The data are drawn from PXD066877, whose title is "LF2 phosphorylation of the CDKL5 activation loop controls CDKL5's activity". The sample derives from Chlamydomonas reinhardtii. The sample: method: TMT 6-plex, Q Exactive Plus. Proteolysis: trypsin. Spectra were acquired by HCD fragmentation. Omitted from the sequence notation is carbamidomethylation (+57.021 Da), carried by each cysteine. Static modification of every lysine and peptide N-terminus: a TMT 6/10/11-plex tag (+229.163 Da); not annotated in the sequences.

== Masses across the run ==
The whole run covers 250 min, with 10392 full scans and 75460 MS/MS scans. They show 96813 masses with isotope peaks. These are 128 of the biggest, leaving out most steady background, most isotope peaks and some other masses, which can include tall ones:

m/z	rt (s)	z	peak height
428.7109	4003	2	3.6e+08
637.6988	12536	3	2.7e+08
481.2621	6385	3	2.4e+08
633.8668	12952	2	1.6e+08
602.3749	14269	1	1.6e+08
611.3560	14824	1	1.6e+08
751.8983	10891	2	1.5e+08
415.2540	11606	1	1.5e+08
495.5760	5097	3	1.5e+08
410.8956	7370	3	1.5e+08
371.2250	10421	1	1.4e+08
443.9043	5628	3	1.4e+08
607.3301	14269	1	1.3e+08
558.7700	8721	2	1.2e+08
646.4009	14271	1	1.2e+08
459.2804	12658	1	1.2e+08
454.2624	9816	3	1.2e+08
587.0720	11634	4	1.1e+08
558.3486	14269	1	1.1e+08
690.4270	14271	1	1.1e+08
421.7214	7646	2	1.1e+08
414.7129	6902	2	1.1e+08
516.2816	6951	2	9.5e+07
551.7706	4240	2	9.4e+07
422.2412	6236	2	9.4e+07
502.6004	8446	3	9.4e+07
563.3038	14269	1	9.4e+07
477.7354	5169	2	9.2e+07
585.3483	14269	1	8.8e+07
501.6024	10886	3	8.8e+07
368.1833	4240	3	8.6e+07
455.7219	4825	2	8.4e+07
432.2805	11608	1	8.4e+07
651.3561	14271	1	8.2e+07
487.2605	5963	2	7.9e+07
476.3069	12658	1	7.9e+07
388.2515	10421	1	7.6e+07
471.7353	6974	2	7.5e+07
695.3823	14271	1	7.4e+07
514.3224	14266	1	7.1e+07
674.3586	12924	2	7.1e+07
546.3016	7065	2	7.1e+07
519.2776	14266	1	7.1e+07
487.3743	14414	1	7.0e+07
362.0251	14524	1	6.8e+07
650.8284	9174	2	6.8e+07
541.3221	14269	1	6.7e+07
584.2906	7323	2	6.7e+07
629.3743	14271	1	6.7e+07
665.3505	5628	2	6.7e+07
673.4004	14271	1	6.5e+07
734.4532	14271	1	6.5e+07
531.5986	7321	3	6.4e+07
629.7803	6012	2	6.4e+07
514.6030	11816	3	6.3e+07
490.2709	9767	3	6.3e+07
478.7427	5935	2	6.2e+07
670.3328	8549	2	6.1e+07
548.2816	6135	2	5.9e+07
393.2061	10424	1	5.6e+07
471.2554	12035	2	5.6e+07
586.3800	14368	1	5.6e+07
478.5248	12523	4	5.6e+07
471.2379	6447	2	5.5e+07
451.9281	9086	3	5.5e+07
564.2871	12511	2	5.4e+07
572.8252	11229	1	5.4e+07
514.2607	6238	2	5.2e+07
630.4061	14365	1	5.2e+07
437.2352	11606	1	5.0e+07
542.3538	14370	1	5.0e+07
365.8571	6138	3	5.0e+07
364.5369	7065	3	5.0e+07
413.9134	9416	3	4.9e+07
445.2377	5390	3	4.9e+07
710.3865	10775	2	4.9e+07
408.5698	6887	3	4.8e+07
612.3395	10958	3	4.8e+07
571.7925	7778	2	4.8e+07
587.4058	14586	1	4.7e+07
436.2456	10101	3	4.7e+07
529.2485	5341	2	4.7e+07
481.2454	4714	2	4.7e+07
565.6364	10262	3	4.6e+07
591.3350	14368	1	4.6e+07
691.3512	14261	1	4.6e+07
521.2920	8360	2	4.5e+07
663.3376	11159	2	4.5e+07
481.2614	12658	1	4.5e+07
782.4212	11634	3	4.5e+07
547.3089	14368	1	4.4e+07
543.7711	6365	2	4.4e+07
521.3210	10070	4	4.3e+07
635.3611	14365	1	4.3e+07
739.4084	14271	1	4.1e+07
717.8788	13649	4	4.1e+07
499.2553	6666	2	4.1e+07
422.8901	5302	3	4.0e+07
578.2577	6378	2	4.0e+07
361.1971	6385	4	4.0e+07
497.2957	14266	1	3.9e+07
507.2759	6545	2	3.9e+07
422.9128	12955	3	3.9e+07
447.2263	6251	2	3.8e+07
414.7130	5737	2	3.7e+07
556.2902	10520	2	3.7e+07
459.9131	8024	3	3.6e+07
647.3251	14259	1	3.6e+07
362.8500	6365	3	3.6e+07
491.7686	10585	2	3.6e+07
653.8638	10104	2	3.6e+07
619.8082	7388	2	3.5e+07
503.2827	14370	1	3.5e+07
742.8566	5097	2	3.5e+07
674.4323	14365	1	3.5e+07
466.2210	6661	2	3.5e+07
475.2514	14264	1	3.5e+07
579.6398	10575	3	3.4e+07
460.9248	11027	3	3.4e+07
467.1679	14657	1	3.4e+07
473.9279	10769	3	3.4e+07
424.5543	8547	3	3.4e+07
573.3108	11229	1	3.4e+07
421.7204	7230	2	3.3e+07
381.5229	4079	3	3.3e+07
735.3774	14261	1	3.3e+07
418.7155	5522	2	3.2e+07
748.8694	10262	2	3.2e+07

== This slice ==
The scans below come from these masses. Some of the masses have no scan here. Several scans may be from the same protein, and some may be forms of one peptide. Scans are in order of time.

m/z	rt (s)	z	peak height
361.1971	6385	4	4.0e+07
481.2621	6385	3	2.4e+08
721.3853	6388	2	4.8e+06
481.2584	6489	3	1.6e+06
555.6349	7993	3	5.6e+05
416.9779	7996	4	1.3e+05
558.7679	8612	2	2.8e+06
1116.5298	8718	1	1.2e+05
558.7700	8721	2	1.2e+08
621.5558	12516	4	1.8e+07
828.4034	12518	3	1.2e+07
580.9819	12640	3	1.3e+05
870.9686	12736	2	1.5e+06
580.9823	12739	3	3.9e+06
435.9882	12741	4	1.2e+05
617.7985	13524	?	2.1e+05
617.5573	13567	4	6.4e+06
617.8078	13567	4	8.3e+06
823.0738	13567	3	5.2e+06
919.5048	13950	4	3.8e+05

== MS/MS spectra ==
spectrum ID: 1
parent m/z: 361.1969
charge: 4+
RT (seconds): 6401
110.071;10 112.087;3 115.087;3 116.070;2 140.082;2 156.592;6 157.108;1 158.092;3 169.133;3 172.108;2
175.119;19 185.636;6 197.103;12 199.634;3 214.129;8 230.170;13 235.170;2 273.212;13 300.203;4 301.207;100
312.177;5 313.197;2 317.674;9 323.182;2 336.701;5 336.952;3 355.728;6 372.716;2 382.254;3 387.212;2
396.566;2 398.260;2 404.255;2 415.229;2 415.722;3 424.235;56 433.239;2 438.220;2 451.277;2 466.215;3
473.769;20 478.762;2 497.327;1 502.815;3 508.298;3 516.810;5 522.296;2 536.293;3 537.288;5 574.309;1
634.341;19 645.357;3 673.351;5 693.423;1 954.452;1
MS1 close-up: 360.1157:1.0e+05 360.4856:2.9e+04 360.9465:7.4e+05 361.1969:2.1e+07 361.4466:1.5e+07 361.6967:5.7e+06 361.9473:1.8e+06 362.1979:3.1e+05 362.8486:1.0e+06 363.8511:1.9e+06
Suggested sequence: APVGRPVS[+79.9663]GHR
Probability correct: 99%
Source protein: Uncharacterized protein (CHLRE_06g278194v5, A8J907)
Peak assignments: b1 (301.21); y8-H3PO4 2+ (424.24); y9-H3PO4 2+ (473.77); y1 (175.12); a1 (273.21); cleaved tag (230.17); imm. H (110.07); y6-H3PO4 2+ (317.67); int GR (214.13); b5 2+ (355.73); y2 2+ (156.59); y2 (312.18); b8 2+ (537.29); precursor-H3PO4 4+ (336.70); b9-H3PO4 2+ (516.81); precursor-H3PO4 4+ M+1 (336.95); imm. R-NH3 (112.09); y1-NH3 (158.09); y4-H3PO4 (438.22); b2 (398.26); y10-H3PO4 2+ (522.30); int VGR (313.20); b6 2+ (404.26); b3 (497.33); b5-NH3 (693.42); y1-H2O (157.11)

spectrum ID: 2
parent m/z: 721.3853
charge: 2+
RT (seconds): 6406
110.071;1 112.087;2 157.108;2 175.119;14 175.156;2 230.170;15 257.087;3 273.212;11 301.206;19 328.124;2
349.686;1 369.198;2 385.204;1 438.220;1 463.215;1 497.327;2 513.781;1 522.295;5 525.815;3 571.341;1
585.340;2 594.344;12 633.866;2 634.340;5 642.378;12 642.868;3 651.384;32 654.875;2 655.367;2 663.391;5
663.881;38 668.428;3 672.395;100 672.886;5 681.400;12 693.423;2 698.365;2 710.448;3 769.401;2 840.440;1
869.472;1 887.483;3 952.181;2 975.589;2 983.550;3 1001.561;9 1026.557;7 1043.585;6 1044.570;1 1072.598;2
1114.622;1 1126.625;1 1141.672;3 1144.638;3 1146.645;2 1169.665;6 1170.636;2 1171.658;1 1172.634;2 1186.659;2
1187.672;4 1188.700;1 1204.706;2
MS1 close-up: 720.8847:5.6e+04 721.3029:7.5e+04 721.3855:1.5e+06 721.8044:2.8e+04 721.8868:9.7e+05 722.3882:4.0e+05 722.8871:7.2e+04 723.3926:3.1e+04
Same neutral mass as scan 1, in a different charge state and at about the same time. The peaks in common include scan 1's b1, b3 and y1.
Suggested sequence: APVGRPVS[+79.9663]GHR
Probability correct: 99%
Source protein: Uncharacterized protein (CHLRE_06g278194v5, A8J907)
Peak assignments: precursor-H3PO4 2+ (672.40); b1 (301.21); cleaved tag (230.17); y1 (175.12); a1 (273.21); b10-H3PO4 (1169.67); y10-H3PO4 (1043.59); y10-H3PO4 2+ (522.30); b5 (710.45); imm. R-NH3 (112.09); b10-H3PO4 2+ (585.34); b8-H3PO4 (975.59); y3 (369.20); y1-H2O (157.11); b3 (497.33); b5-NH3 (693.42); y4-H3PO4 (438.22); imm. H (110.07)

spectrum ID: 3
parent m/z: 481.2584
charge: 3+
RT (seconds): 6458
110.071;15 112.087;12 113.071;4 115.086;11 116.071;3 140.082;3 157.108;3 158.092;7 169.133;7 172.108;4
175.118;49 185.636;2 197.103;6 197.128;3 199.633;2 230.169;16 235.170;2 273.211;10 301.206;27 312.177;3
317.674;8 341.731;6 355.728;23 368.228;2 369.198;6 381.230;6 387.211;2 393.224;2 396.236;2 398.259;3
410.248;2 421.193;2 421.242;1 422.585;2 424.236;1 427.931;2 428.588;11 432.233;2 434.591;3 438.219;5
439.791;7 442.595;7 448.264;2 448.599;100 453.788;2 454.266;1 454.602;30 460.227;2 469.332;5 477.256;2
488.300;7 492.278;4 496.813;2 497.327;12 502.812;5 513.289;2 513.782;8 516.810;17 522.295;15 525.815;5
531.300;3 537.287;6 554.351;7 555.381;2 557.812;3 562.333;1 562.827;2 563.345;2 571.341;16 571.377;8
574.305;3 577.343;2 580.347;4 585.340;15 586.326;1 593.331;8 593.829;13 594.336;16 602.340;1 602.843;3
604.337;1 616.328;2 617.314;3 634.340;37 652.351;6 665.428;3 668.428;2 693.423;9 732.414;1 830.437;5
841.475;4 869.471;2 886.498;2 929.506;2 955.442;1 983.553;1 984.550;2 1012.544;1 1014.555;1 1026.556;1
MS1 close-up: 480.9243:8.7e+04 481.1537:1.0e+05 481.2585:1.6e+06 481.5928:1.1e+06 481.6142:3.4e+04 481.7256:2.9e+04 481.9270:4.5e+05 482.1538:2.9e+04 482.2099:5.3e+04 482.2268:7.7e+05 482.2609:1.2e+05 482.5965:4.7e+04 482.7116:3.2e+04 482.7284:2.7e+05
The same neutral mass as scan 2, in a different charge state. The peaks in common include that scan's b1, b3, y1 and y3.
Suggested sequence: APVGRPVS[+79.9663]GHR
Probability correct: 99%
Source protein: Uncharacterized protein (CHLRE_06g278194v5, A8J907)
Peak assignments: precursor-H3PO4 3+ (448.60); y1 (175.12); b1 (301.21); b5 2+ (355.73); b9-H3PO4 2+ (516.81); cleaved tag (230.17); imm. H (110.07); y10-H3PO4 2+ (522.30); b10-H3PO4 2+ (585.34); b3 (497.33); imm. R-NH3 (112.09); a1 (273.21); b5-NH3 (693.42); y6-H3PO4 2+ (317.67); b4 (554.35); y1-NH3 (158.09); b8-H3PO4 2+ (488.30); int PV-CO (169.13); y3 (369.20); b8 2+ (537.29); a3 (469.33); y4-H3PO4 (438.22); int PV (197.13); y1-H2O (157.11); y2 (312.18); b2 (398.26); int PVGR (410.25); b7 2+ (453.79); y8-H3PO4 2+ (424.24)

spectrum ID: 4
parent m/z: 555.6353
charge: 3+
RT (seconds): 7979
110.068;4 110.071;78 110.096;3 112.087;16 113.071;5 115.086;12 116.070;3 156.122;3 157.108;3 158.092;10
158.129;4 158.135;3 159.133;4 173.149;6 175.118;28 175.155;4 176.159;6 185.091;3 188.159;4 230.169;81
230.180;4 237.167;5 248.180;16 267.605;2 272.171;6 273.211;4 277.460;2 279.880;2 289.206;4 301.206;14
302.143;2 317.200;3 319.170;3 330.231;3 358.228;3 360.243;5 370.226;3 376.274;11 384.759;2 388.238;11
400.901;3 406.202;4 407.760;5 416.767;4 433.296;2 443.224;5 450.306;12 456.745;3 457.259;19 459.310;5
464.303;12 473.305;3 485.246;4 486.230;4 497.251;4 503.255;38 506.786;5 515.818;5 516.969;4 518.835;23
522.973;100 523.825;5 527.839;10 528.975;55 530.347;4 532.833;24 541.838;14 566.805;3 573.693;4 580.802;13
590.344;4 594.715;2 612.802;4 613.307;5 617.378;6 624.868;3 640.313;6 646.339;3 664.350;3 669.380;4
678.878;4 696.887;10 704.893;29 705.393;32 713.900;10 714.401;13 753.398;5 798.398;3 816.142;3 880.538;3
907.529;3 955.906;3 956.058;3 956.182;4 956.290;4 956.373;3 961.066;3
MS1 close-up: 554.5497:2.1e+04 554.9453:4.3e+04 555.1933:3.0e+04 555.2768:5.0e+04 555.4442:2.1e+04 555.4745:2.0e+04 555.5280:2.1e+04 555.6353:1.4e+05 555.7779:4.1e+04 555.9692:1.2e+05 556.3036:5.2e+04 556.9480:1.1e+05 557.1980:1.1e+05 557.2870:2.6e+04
Suggested sequence: SAS[+79.9663]KLHPSGSR
Probability correct: 98%
Source protein: Uncharacterized protein (CHLRE_09g401650v5, A8J1I7)
Peak assignments: precursor-H3PO4 3+ (522.97); cleaved tag (230.17); imm. H (110.07); y5 (503.26); y1 (175.12); b6-H3PO4 2+ (532.83); b3-H3PO4 (457.26); imm. R-NH3 (112.09); b5-H3PO4 2+ (464.30); b2 (388.24); y1-NH3 (158.09); y6 (640.31); a2 (360.24); b4-H3PO4 2+ (407.76); y7 (753.40); y4 (406.20); y5-NH3 (486.23); a1 (289.21); y9-H3PO4 2+ (590.34); y5-H2O (485.25); b1 (317.20); b2-H2O (370.23); y1-H2O (157.11); y3 (319.17); b4 2+ (456.75); b8-H3PO4 2+ (624.87); y3-NH3 (302.14)

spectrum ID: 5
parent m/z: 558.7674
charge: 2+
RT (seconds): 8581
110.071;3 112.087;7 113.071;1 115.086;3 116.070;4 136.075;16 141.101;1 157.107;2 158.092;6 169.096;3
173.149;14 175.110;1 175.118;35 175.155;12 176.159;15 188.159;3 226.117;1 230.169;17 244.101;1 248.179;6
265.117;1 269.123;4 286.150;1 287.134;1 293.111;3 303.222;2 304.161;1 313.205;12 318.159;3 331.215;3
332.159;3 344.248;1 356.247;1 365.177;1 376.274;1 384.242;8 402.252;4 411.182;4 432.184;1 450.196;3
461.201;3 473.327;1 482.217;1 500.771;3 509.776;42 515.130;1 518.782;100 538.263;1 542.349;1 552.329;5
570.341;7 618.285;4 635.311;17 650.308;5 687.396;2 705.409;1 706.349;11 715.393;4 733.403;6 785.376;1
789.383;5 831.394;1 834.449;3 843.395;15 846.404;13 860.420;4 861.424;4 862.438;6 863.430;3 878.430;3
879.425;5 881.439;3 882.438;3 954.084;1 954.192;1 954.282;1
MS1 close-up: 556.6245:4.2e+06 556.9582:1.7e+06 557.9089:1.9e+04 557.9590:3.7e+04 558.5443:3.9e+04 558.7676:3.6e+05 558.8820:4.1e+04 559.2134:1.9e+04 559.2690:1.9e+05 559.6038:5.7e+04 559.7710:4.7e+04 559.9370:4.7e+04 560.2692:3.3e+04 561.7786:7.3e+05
Suggested sequence: T[+79.9663]APAYER
Probability correct: 99%
Source protein: Uncharacterized protein (CHLRE_06g278194v5, A8J907)
Peak assignments: precursor-H3PO4 2+ (509.78); y1 (175.12); cleaved tag (230.17); y5 (635.31); imm. Y (136.08); y6 (706.35); b2-H3PO4 (384.24); imm. R-NH3 (112.09); y1-NH3 (158.09); b4-H3PO4 (552.33); b4 (650.31); b1 (411.18); b5-H3PO4 (715.39); y5-NH3 (618.29); int PAYE (461.20); y3-NH3 (450.20); int PAY (332.16); y5 2+ (318.16); y1-H2O (157.11); y2 (304.16); y2-NH3 (287.13); b2 (482.22); y4 (538.26); y2-H2O (286.15)

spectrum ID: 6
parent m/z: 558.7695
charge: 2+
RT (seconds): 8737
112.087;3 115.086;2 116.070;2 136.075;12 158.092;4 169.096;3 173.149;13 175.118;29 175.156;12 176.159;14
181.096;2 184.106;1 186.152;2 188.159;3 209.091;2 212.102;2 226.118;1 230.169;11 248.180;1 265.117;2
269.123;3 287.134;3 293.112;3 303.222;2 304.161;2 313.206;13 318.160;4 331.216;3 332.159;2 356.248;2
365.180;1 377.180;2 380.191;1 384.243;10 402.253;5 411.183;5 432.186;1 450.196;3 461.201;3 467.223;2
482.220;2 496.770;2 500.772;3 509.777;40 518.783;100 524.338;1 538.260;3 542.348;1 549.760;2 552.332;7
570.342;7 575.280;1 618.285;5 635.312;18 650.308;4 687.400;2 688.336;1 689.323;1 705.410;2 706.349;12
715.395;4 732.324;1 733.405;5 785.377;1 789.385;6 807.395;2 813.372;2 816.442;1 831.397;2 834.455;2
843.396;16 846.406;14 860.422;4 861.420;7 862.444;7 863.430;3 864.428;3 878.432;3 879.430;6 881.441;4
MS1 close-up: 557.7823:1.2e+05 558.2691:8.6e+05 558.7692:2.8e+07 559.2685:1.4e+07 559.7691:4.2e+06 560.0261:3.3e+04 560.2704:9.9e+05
Same precursor as scan 5, but 3 min later. Shared peaks include scan 5's b2, b4, y1, y2, y4, y5, y5 2+ and y6.
Suggested sequence: T[+79.9663]APAYER
Probability correct: 99%
Source protein: Uncharacterized protein (CHLRE_06g278194v5, A8J907)
Peak assignments: precursor-H3PO4 2+ (509.78); y1 (175.12); y5 (635.31); y6 (706.35); imm. Y (136.08); cleaved tag (230.17); b2-H3PO4 (384.24); b4-H3PO4 (552.33); y5-NH3 (618.29); b1 (411.18); y1-NH3 (158.09); b4 (650.31); y5 2+ (318.16); b5-H3PO4 (715.40); y3-NH3 (450.20); imm. R-NH3 (112.09); y2-NH3 (287.13); int PAYE (461.20); y4 (538.26); b5 (813.37); y3 (467.22); int PAY (332.16); b2 (482.22); y2 (304.16); precursor-H2O 2+ (549.76); y6-NH3 (689.32); y6-H2O (688.34); a5 (785.38)

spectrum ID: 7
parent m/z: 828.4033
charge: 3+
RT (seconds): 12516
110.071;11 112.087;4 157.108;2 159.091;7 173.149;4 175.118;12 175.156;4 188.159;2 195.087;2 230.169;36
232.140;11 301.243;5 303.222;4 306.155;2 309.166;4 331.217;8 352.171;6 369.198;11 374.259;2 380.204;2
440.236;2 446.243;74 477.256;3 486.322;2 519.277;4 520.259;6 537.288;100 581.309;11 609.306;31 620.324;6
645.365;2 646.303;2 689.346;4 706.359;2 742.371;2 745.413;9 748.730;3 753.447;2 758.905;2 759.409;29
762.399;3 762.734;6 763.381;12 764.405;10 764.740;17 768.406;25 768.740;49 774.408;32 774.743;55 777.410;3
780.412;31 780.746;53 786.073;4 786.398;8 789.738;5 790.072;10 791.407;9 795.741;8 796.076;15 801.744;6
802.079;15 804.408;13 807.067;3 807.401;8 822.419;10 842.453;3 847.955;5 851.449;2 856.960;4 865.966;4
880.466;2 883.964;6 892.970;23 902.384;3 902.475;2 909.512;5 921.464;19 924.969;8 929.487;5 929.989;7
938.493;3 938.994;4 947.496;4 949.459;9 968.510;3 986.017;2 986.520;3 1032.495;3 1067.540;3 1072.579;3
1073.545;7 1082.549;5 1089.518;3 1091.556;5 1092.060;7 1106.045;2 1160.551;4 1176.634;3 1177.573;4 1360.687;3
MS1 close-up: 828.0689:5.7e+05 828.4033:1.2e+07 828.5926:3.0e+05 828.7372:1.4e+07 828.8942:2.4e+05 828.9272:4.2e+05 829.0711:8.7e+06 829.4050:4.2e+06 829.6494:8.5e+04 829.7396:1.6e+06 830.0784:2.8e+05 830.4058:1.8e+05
Suggested sequence: TDYPGWM[+15.9949]GAKPST[+79.9663]PAHGR
Probability correct: 98%
Source protein: Uncharacterized protein (CHLRE_06g278194v5, A8J907)
Peak assignments: y5 (537.29); b2 (446.24); cleaved tag (230.17); b3 (609.31); a6 (921.46); precursor-H3PO4 3+ M+1 (796.08); y8-H3PO4 (804.41); b5 (763.38); y1 (175.12); imm. H (110.07); y3 (369.20); a3 (581.31); y2 (232.14); b10 2+ (791.41); b6 (949.46); b1 (331.22); b13-H3PO4 2+ (924.97); precursor-CH4SO 3+ M+1 (807.40); precursor-H3PO4 3+ (795.74); imm. W (159.09); y5-NH3 (520.26); y6-H3PO4 (620.32); y3-NH3 (352.17); imm. R-NH3 (112.09); b9-CH4SO (1160.55); a1 (303.22); y8 (902.38); precursor-CH4SO 3+ (807.07); b7-CH4SO (1032.50); b8-CH4SO (1089.52); int PAH (306.16); y11-H3PO4 2+ (645.37); int GAK (486.32); y4 (440.24); b4 (706.36); y1-H2O (157.11); b17-H3PO4 2+ (1106.05)

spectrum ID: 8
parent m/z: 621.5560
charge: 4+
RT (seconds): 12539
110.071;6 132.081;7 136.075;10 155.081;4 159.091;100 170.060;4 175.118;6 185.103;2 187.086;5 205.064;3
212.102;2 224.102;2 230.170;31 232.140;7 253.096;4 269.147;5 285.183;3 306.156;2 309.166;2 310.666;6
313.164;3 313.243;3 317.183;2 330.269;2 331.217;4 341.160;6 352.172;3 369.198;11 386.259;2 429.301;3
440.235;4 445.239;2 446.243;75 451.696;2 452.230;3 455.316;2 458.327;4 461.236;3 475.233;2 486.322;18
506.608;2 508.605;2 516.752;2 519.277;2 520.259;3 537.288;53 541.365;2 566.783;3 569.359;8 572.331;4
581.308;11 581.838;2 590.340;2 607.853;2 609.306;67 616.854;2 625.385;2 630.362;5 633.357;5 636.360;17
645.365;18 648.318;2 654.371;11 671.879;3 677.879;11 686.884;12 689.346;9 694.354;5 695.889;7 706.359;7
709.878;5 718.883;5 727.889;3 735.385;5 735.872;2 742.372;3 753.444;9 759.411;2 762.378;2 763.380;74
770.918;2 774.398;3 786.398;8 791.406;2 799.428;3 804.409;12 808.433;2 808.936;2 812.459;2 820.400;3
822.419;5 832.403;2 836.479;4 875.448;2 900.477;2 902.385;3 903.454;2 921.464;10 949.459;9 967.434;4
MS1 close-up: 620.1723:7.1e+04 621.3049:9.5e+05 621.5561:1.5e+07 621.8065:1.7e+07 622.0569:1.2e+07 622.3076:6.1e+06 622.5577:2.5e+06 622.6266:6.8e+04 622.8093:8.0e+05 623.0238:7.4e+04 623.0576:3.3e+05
The same neutral mass as scan 7, in a different charge state and at about the same time. The peaks in common include scan 7's b6, b10 2+, y1, y2, y3, y4, y5 and y8.
Suggested sequence: TDYPGWM[+15.9949]GAKPST[+79.9663]PAHGR
Probability correct: 95%
Source protein: Uncharacterized protein (CHLRE_06g278194v5, A8J907)
Peak assignments: imm. W (159.09); b2 (446.24); b5 (763.38); b3 (609.31); y5 (537.29); cleaved tag (230.17); int GAK (486.32); y11-H3PO4 2+ (645.37); y8-H3PO4 (804.41); y3 (369.20); a3 (581.31); imm. Y (136.08); a6 (921.46); b6 (949.46); b4 (706.36); y2 (232.14); imm. H (110.07); y1 (175.12); y6-H3PO4 2+ (310.67); int PGW (341.16); y11 2+ (694.35); y12-H3PO4 2+ (718.88); y5 2+ (269.15); a5 (735.39); int M[+15.9949]GAK (633.36); y4 (440.24); int PG (155.08); b1 (331.22); y3-NH3 (352.17); y8 (902.39); y5-NH3 (520.26); int AK (429.30); int M[+15.9949]G (205.06); y3 2+ (185.10); b10 2+ (791.41); y10-H3PO4 2+ (616.85); int KP (455.32); y8 2+ (451.70); int PAH (306.16)

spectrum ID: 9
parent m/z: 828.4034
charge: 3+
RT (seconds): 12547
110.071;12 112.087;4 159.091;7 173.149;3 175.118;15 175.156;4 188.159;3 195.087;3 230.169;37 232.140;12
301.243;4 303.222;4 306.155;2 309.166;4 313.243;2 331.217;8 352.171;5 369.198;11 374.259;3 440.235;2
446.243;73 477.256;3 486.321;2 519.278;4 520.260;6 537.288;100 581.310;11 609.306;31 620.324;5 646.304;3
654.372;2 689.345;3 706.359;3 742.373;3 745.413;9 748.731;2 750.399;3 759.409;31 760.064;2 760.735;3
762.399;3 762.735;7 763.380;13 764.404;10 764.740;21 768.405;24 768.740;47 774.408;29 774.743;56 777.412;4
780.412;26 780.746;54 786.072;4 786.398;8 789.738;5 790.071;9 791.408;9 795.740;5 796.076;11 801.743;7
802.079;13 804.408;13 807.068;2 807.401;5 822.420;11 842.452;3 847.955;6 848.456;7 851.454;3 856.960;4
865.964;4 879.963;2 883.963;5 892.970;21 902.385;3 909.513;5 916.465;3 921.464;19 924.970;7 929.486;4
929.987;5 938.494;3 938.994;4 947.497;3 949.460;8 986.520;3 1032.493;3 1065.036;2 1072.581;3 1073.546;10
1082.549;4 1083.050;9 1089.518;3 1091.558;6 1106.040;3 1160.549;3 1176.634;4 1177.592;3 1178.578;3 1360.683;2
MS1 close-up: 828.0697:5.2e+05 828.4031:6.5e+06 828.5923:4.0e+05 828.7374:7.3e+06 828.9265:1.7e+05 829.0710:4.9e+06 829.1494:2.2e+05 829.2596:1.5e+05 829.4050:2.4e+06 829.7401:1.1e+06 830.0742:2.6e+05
Same precursor as scan 7. Shared peaks include that scan's b6, b10 2+, y1, y2, y3, y4, y5 and y8.
Suggested sequence: TDYPGWM[+15.9949]GAKPST[+79.9663]PAHGR
Probability correct: 98%
Source protein: Uncharacterized protein (CHLRE_06g278194v5, A8J907)
Peak assignments: y5 (537.29); b2 (446.24); cleaved tag (230.17); b3 (609.31); a6 (921.46); y1 (175.12); y8-H3PO4 (804.41); b5 (763.38); imm. H (110.07); y2 (232.14); y3 (369.20); a3 (581.31); precursor-H3PO4 3+ M+1 (796.08); b10 2+ (791.41); b1 (331.22); b6 (949.46); imm. W (159.09); b13-H3PO4 2+ (924.97); y5-NH3 (520.26); y3-NH3 (352.17); y6-H3PO4 (620.32); precursor-H3PO4 3+ (795.74); precursor-CH4SO 3+ M+1 (807.40); a1 (303.22); imm. R-NH3 (112.09); b9-CH4SO (1160.55); b7-CH4SO (1032.49); y8 (902.39); b4 (706.36); b8-CH4SO (1089.52); int PAH (306.16); y4 (440.24); precursor-CH4SO 3+ (807.07); int GAK (486.32)

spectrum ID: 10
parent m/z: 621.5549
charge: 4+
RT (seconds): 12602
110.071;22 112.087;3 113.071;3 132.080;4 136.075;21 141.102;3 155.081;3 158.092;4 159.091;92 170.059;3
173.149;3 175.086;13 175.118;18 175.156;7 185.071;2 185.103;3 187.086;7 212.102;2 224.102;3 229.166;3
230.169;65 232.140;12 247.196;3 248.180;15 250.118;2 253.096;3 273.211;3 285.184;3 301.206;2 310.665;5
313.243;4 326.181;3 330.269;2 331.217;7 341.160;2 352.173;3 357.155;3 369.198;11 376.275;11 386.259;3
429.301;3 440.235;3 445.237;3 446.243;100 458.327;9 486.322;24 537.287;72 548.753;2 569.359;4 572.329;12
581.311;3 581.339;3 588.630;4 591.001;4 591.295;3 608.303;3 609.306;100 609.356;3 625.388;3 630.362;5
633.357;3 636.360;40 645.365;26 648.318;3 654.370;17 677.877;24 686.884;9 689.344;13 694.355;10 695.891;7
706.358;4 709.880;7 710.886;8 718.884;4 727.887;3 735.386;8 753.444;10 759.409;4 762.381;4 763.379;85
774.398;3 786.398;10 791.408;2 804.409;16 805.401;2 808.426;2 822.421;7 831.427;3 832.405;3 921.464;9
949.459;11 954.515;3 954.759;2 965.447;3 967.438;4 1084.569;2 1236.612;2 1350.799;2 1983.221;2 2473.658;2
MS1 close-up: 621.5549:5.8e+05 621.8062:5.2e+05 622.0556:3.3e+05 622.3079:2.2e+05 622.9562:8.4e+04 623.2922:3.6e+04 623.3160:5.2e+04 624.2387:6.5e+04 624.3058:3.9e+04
The same neutral mass as scan 9, in a different charge state. Recurring here: scan 9's b5, b6, b10 2+, y1, y2, y3, y4 and y5.
Suggested sequence: TDYPGWM[+15.9949]GAKPST[+79.9663]PAHGR
Probability correct: 95%
Source protein: Uncharacterized protein (CHLRE_06g278194v5, A8J907)
Peak assignments: b2 (446.24); b3 (609.31); imm. W (159.09); b5 (763.38); y5 (537.29); cleaved tag (230.17); y11-H3PO4 2+ (645.37); int GAK (486.32); imm. H (110.07); imm. Y (136.08); y1 (175.12); y8-H3PO4 (804.41); y2 (232.14); y3 (369.20); b6 (949.46); y11 2+ (694.36); a6 (921.46); a5 (735.39); b1 (331.22); y6-H3PO4 2+ (310.67); y1-NH3 (158.09); b4 (706.36); y12-H3PO4 2+ (718.88); imm. R-NH3 (112.09); int M[+15.9949]GAK (633.36); b11-NH3 2+ (831.43); y4 (440.24); int PG (155.08); y3 2+ (185.10); y3-NH3 (352.17); b3-H2O (591.30); y9-H3PO4 2+ (581.34); a3 (581.31); int AK (429.30); b13-NH3 2+ (965.45); int PGW (341.16); b10 2+ (791.41)

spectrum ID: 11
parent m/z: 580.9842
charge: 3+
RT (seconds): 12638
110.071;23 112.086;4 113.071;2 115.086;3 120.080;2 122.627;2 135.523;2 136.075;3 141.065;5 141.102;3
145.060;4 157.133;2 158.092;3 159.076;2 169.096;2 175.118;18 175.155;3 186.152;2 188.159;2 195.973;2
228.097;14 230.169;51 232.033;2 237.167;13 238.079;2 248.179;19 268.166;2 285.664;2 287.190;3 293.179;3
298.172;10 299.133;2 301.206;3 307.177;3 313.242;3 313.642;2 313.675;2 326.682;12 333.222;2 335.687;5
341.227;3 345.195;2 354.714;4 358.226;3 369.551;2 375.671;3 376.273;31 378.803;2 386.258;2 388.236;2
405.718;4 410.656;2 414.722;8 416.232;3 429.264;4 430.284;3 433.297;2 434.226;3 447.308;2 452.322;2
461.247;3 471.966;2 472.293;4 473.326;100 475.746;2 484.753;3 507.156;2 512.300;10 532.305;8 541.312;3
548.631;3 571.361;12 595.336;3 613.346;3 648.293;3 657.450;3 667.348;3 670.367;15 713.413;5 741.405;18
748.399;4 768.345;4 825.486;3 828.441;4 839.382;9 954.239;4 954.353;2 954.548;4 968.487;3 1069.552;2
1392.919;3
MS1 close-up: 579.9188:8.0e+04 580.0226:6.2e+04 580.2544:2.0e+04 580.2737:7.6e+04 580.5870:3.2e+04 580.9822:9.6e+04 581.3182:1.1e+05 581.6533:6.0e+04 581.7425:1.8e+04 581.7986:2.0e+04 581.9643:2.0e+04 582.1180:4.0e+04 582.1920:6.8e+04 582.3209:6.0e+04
Suggested sequence: AGAT[+79.9663]TGASGTALPK
Probability correct: 85%
Other candidates: AGATT[+79.9663]GASGTALPK [15%]
Too few site-determining ions to place the modification firmly.
Source protein: Uncharacterized protein (CHLRE_06g278194v5, A8J907)
Peak assignments for the first candidate: y2 (473.33); cleaved tag (230.17); y1 (376.27); b7-H3PO4 (741.41); b6-H3PO4 (670.37); y2 2+ (237.17); b4-H3PO4 (512.30); b7 (839.38); b3 (429.26); b6 (768.35); b8-H3PO4 (828.44); y4 (657.45); b5-H3PO4 (613.35); b2 (358.23); b1 (301.21)

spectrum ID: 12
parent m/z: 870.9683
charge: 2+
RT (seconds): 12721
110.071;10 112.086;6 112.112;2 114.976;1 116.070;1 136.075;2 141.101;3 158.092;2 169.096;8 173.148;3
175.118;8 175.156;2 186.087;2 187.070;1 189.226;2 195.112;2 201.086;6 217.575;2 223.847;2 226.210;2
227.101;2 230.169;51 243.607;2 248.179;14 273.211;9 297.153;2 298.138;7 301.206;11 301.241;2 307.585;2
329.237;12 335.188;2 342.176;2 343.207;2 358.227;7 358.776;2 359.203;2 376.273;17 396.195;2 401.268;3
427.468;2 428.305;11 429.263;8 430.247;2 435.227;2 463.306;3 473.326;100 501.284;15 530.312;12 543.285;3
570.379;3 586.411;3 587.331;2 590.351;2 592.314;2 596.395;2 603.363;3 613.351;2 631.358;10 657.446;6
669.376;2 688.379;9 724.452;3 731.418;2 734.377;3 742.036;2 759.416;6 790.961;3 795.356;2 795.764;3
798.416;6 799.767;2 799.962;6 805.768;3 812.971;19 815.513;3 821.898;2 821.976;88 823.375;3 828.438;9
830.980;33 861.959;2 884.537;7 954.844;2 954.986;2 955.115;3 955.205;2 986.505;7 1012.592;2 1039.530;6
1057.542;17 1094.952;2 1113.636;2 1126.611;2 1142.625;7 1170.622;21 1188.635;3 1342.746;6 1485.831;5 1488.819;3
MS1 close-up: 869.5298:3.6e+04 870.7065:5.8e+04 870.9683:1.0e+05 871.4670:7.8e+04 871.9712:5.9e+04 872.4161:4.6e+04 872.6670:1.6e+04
The same neutral mass as scan 11, at another charge. A modification may sit on another residue here, which would move the fragments between the two sites. The peaks in common include that scan's b1, b2, b3, y1, y2 and y4.
Suggested sequence: AGATTGAS[+79.9663]GTALPK
Probability correct: 95%
Source protein: Uncharacterized protein (CHLRE_06g278194v5, A8J907)
Peak assignments: y2 (473.33); precursor-H3PO4 2+ (821.98); cleaved tag (230.17); b12-H3PO4 (1170.62); b11-H3PO4 (1057.54); y1 (376.27); b4 (530.31); b1 (301.21); b5 (631.36); b6 (688.38); b8-H3PO4 (828.44); a1 (273.21); b3 (429.26); y7-H3PO4 (884.54); b10-H3PO4 (986.51); b2 (358.23); y4 (657.45); b7 (759.42); y13-H3PO4 (1342.75); a3 (401.27); a5 (603.36); y6 (815.51); y3 (586.41); a7 (731.42); precursor-H2O 2+ (861.96); y9-H3PO4 (1012.59); b5-H2O (613.35); y10-H3PO4 (1113.64)

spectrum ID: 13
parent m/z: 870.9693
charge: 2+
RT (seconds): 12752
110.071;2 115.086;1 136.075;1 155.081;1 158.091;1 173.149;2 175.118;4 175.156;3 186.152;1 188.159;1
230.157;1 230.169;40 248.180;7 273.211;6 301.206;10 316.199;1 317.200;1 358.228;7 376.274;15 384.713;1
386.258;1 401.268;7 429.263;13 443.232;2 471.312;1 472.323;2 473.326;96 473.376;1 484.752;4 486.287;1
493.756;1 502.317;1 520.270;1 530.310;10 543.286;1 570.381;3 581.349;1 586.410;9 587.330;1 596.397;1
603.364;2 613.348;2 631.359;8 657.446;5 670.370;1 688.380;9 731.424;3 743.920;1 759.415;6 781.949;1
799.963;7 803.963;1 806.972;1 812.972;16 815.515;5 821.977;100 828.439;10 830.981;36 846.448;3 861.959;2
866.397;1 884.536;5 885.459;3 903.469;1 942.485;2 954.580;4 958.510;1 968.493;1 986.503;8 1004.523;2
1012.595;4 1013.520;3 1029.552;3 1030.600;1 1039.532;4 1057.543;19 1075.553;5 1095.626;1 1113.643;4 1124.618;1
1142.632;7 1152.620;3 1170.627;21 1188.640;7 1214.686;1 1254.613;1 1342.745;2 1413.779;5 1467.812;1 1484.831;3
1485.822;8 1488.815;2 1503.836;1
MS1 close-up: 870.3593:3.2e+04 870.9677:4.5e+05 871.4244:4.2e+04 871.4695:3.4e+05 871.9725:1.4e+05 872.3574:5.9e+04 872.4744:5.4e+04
The same precursor as scan 12. Recurring here: scan 12's b5, b6, b7, y1, y2, y3, y4 and y6.
Suggested sequence: AGATTGAS[+79.9663]GTALPK
Probability correct: 55%
Other candidates: AGATTGASGT[+79.9663]ALPK [40%]
Too few site-determining ions to place the modification firmly.
Source protein: Uncharacterized protein (CHLRE_06g278194v5, A8J907)
Peak assignments for the first candidate: precursor-H3PO4 2+ (821.98); y2 (473.33); cleaved tag (230.17); b12-H3PO4 (1170.63); b11-H3PO4 (1057.54); y1 (376.27); b3 (429.26); b4 (530.31); b1 (301.21); b8-H3PO4 (828.44); y3 (586.41); b6 (688.38); b10-H3PO4 (986.50); b5 (631.36); b2 (358.23); a3 (401.27); b7 (759.42); a1 (273.21); y7-H3PO4 (884.54); y6 (815.52); y4 (657.45); y9-H3PO4 (1012.60); y10-H3PO4 (1113.64); b9-H3PO4 (885.46); a7 (731.42); b5-H2O (613.35); y13-H3PO4 (1342.75); precursor-H2O 2+ (861.96); a5 (603.36); a4 (502.32); y11-H3PO4 (1214.69); b6-H2O (670.37)

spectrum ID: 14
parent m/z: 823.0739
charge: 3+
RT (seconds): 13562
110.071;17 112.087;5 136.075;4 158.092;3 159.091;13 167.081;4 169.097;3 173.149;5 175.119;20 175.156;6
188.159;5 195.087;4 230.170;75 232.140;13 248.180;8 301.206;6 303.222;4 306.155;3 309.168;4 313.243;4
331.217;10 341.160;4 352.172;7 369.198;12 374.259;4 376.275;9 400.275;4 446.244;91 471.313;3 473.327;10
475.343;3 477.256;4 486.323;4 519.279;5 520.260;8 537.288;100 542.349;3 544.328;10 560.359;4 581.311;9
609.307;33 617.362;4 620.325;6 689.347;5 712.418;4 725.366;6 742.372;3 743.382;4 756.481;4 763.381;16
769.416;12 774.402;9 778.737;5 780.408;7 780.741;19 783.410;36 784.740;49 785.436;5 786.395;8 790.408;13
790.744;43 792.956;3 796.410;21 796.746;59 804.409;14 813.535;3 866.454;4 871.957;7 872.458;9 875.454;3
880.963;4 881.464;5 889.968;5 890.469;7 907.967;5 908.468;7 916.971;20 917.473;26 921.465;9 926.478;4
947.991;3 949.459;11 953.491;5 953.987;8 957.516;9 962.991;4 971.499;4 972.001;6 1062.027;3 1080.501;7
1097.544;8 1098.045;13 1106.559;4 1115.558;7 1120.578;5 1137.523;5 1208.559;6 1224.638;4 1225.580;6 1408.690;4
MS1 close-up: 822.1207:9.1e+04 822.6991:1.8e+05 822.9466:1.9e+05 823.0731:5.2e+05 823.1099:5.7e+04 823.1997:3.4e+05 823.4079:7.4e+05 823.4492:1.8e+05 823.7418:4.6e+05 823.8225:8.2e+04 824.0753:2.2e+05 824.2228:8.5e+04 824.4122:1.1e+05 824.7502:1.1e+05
Against scan 7, the neutral mass is about 15.99 Da lighter. The peaks in common include scan 7's b2, b3, b5, b6, y1, y2, y3 and y5. Moved by the same mass, divided by the ion's charge: that scan's b10 2+ to 783.41.
Suggested sequence: TDYPGWMGAKPST[+79.9663]PAHGR
Probability correct: 98%
Source protein: Uncharacterized protein (CHLRE_06g278194v5, A8J907)
Peak assignments: y5 (537.29); b2 (446.24); cleaved tag (230.17); b10 2+ (783.41); b3 (609.31); b13-H3PO4 2+ M+1 (917.47); b13-H3PO4 2+ (916.97); y1 (175.12); imm. H (110.07); b5 (763.38); y8-H3PO4 (804.41); imm. W (159.09); precursor-H3PO4 3+ (790.41); y2 (232.14); y3 (369.20); b6 (949.46); b1 (331.22); a3 (581.31); a6 (921.47); b10-H2O 2+ (774.40); y5-NH3 (520.26); y3-NH3 (352.17); b7 (1080.50); y6-H3PO4 (620.33); b9 (1208.56); imm. R-NH3 (112.09); y15-H3PO4 2+ M+1 (881.46); b8 (1137.52); int GAK (486.32); a1 (303.22); imm. Y (136.08); int HG (195.09); int MGAK (617.36); int PGW (341.16); b12-H2O 2+ (866.45); y15-H3PO4 2+ (880.96); b12 2+ (875.45); y1-NH3 (158.09); int KPS (542.35); int PAH (306.16); int PA (169.10)

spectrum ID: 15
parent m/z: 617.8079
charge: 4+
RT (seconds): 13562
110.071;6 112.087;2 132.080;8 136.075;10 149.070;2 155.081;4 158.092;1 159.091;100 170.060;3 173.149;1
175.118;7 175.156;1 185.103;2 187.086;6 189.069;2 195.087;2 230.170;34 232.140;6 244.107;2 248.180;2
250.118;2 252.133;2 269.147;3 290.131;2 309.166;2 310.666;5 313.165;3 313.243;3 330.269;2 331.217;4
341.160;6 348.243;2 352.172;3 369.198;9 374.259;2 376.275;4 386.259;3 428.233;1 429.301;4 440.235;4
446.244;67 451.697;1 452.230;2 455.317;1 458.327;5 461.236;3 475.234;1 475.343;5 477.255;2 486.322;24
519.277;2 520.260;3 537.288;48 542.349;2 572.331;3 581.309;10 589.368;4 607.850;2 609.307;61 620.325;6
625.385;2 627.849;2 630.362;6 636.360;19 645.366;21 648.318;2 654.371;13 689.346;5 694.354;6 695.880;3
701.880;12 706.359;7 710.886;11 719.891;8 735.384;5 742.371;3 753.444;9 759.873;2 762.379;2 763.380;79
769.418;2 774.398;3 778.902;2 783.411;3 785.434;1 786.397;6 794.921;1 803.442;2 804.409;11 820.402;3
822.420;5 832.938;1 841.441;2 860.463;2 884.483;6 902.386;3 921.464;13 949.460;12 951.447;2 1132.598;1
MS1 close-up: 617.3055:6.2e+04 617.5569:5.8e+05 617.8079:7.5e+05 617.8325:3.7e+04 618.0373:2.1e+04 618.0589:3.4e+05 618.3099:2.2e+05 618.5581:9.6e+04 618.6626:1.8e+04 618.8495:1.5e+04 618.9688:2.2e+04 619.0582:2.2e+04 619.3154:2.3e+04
Suggested sequence: TDYPGWMGAKPST[+79.9663]PAHGR picked at isotope +1
Probability correct: 98%
Source protein: Uncharacterized protein (CHLRE_06g278194v5, A8J907)
Peak assignments: imm. W (159.09); b5 (763.38); b2 (446.24); b3 (609.31); y5 (537.29); cleaved tag (230.17); int GAK (486.32); y11-H3PO4 2+ (645.37); a6 (921.46); b6 (949.46); y8-H3PO4 (804.41); y12-H3PO4 2+ (710.89); a3 (581.31); imm. Y (136.08); y3 (369.20); b4 (706.36); y1 (175.12); int PGW (341.16); imm. H (110.07); y11 2+ (694.35); y6-H3PO4 (620.33); y2 (232.14); y6-H3PO4 2+ (310.67); a5 (735.38); b1 (331.22); int AK (429.30); int PG (155.08); y4 (440.24); b10-H2O 2+ (774.40); y3-NH3 (352.17); y5 2+ (269.15); y5-NH3 (520.26); b10 2+ (783.41); y8 (902.39); int MG (189.07); y12 2+ (759.87); int GW (244.11); int KPS (542.35); y3 2+ (185.10); imm. R-NH3 (112.09); int HG (195.09); y8 2+ (451.70); b2-H2O (428.23); int KP (455.32); y1-NH3 (158.09)

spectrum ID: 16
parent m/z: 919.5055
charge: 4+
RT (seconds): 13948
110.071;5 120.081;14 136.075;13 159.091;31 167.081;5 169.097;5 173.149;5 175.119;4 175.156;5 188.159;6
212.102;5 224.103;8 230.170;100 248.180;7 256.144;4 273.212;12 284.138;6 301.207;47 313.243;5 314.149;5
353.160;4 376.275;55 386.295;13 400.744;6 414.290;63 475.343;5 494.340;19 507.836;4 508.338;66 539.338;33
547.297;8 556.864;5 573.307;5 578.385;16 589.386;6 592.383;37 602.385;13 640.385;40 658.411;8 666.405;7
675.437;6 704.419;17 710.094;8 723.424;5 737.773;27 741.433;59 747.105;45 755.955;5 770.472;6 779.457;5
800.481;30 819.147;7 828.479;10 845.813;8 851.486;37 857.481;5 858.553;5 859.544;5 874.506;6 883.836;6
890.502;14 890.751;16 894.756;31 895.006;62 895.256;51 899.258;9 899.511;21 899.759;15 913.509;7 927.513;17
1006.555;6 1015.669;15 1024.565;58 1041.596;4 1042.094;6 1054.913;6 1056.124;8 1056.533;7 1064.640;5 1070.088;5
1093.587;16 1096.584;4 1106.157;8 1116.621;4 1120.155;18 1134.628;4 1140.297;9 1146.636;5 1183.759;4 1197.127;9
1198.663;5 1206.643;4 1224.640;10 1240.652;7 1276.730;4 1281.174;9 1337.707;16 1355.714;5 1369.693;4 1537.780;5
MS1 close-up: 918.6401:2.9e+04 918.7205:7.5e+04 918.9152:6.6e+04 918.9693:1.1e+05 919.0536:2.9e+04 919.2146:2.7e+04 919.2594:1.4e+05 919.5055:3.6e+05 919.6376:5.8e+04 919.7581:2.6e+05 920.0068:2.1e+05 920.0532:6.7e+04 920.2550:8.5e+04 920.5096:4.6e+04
Suggested sequence: ALPFKPAPTEKENQPFS[+79.9663]PWTTYK picked at isotope +1
Probability correct: 99%
Source protein: Uncharacterized protein (CHLRE_06g278194v5, A8J907)
Peak assignments: cleaved tag (230.17); b5 2+ (508.34); b2 (414.29); precursor-H3PO4 4+ M+1 (895.01); y4 (741.43); y6 (1024.57); y1 (376.28); precursor-H3PO4 4+ M+2 (895.26); b1 (301.21); b14 3+ (747.11); y3 (640.39); b7 2+ (592.38); y2 (539.34); precursor-H3PO4 4+ (894.76); imm. W (159.09); b14 2+ (1120.16); b13 3+ (704.42); y5 (927.51); y9-H3PO4 (1337.71); y7-H3PO4 (1093.59); b5 (1015.67); imm. F (120.08); int PFK (602.39); a2 (386.30); imm. Y (136.08); a1 (273.21); b16 3+ (828.48); y16-H3PO4 2+ (1197.13); y18-H3PO4 2+ (1281.17); b4 (658.41); y7-H3PO4 2+ (547.30); b13 2+ (1056.12); b12 3+ (666.41); y8-H3PO4 (1240.65); y6-H2O (1006.56); int PFKPA (770.47); int PW (284.14); y4-H2O (723.42); b15 3+ (779.46); int PA (169.10); b6 2+ (556.86); b10 2+ (755.96); int PW-CO (256.14); b7 (1183.76); b17-H3PO4 2+ (1276.73)

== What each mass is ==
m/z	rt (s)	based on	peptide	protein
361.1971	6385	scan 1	APVGRPVS[+79.9663]GHR	Uncharacterized protein (A8J907)
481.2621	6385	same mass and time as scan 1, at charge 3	APVGRPVS[+79.9663]GHR	Uncharacterized protein (A8J907)
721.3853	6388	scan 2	APVGRPVS[+79.9663]GHR	Uncharacterized protein (A8J907)
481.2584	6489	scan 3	APVGRPVS[+79.9663]GHR	Uncharacterized protein (A8J907)
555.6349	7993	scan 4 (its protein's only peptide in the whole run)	SAS[+79.9663]KLHPSGSR	Uncharacterized protein (A8J1I7) (rests on one peptide)
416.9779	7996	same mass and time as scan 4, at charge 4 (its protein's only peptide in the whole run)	SAS[+79.9663]KLHPSGSR	Uncharacterized protein (A8J1I7) (rests on one peptide)
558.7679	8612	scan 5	T[+79.9663]APAYER	Uncharacterized protein (A8J907)
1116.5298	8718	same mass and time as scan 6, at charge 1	T[+79.9663]APAYER	Uncharacterized protein (A8J907)
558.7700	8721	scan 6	T[+79.9663]APAYER	Uncharacterized protein (A8J907)
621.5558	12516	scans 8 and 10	TDYPGWM[+15.9949]GAKPST[+79.9663]PAHGR	Uncharacterized protein (A8J907)
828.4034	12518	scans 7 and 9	TDYPGWM[+15.9949]GAKPST[+79.9663]PAHGR	Uncharacterized protein (A8J907)
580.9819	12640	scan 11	AGAT[+79.9663]TGASGTALPK (site uncertain)	Uncharacterized protein (A8J907)
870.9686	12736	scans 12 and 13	AGATTGAS[+79.9663]GTALPK	Uncharacterized protein (A8J907)
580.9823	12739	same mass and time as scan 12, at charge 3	AGATTGAS[+79.9663]GTALPK	Uncharacterized protein (A8J907)
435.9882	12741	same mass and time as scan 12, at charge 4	AGATTGAS[+79.9663]GTALPK	Uncharacterized protein (A8J907)
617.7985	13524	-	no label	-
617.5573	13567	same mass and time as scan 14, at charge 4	TDYPGWMGAKPST[+79.9663]PAHGR	Uncharacterized protein (A8J907)
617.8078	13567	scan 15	TDYPGWMGAKPST[+79.9663]PAHGR picked at isotope +1	Uncharacterized protein (A8J907)
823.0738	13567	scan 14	TDYPGWMGAKPST[+79.9663]PAHGR	Uncharacterized protein (A8J907)
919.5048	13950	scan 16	ALPFKPAPTEKENQPFS[+79.9663]PWTTYK picked at isotope +1	Uncharacterized protein (A8J907)

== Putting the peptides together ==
- Scans 1, 2, 3, 5, 6, 7, 8, 9, 10, 11, 12, 13, 14, 15 and 16: 5 peptides of Uncharacterized protein (CHLRE_06g278194v5, A8J907). These scans cover residues 86-108, 142-159, 263-276, 293-299 and 400-410 of its 457 residues.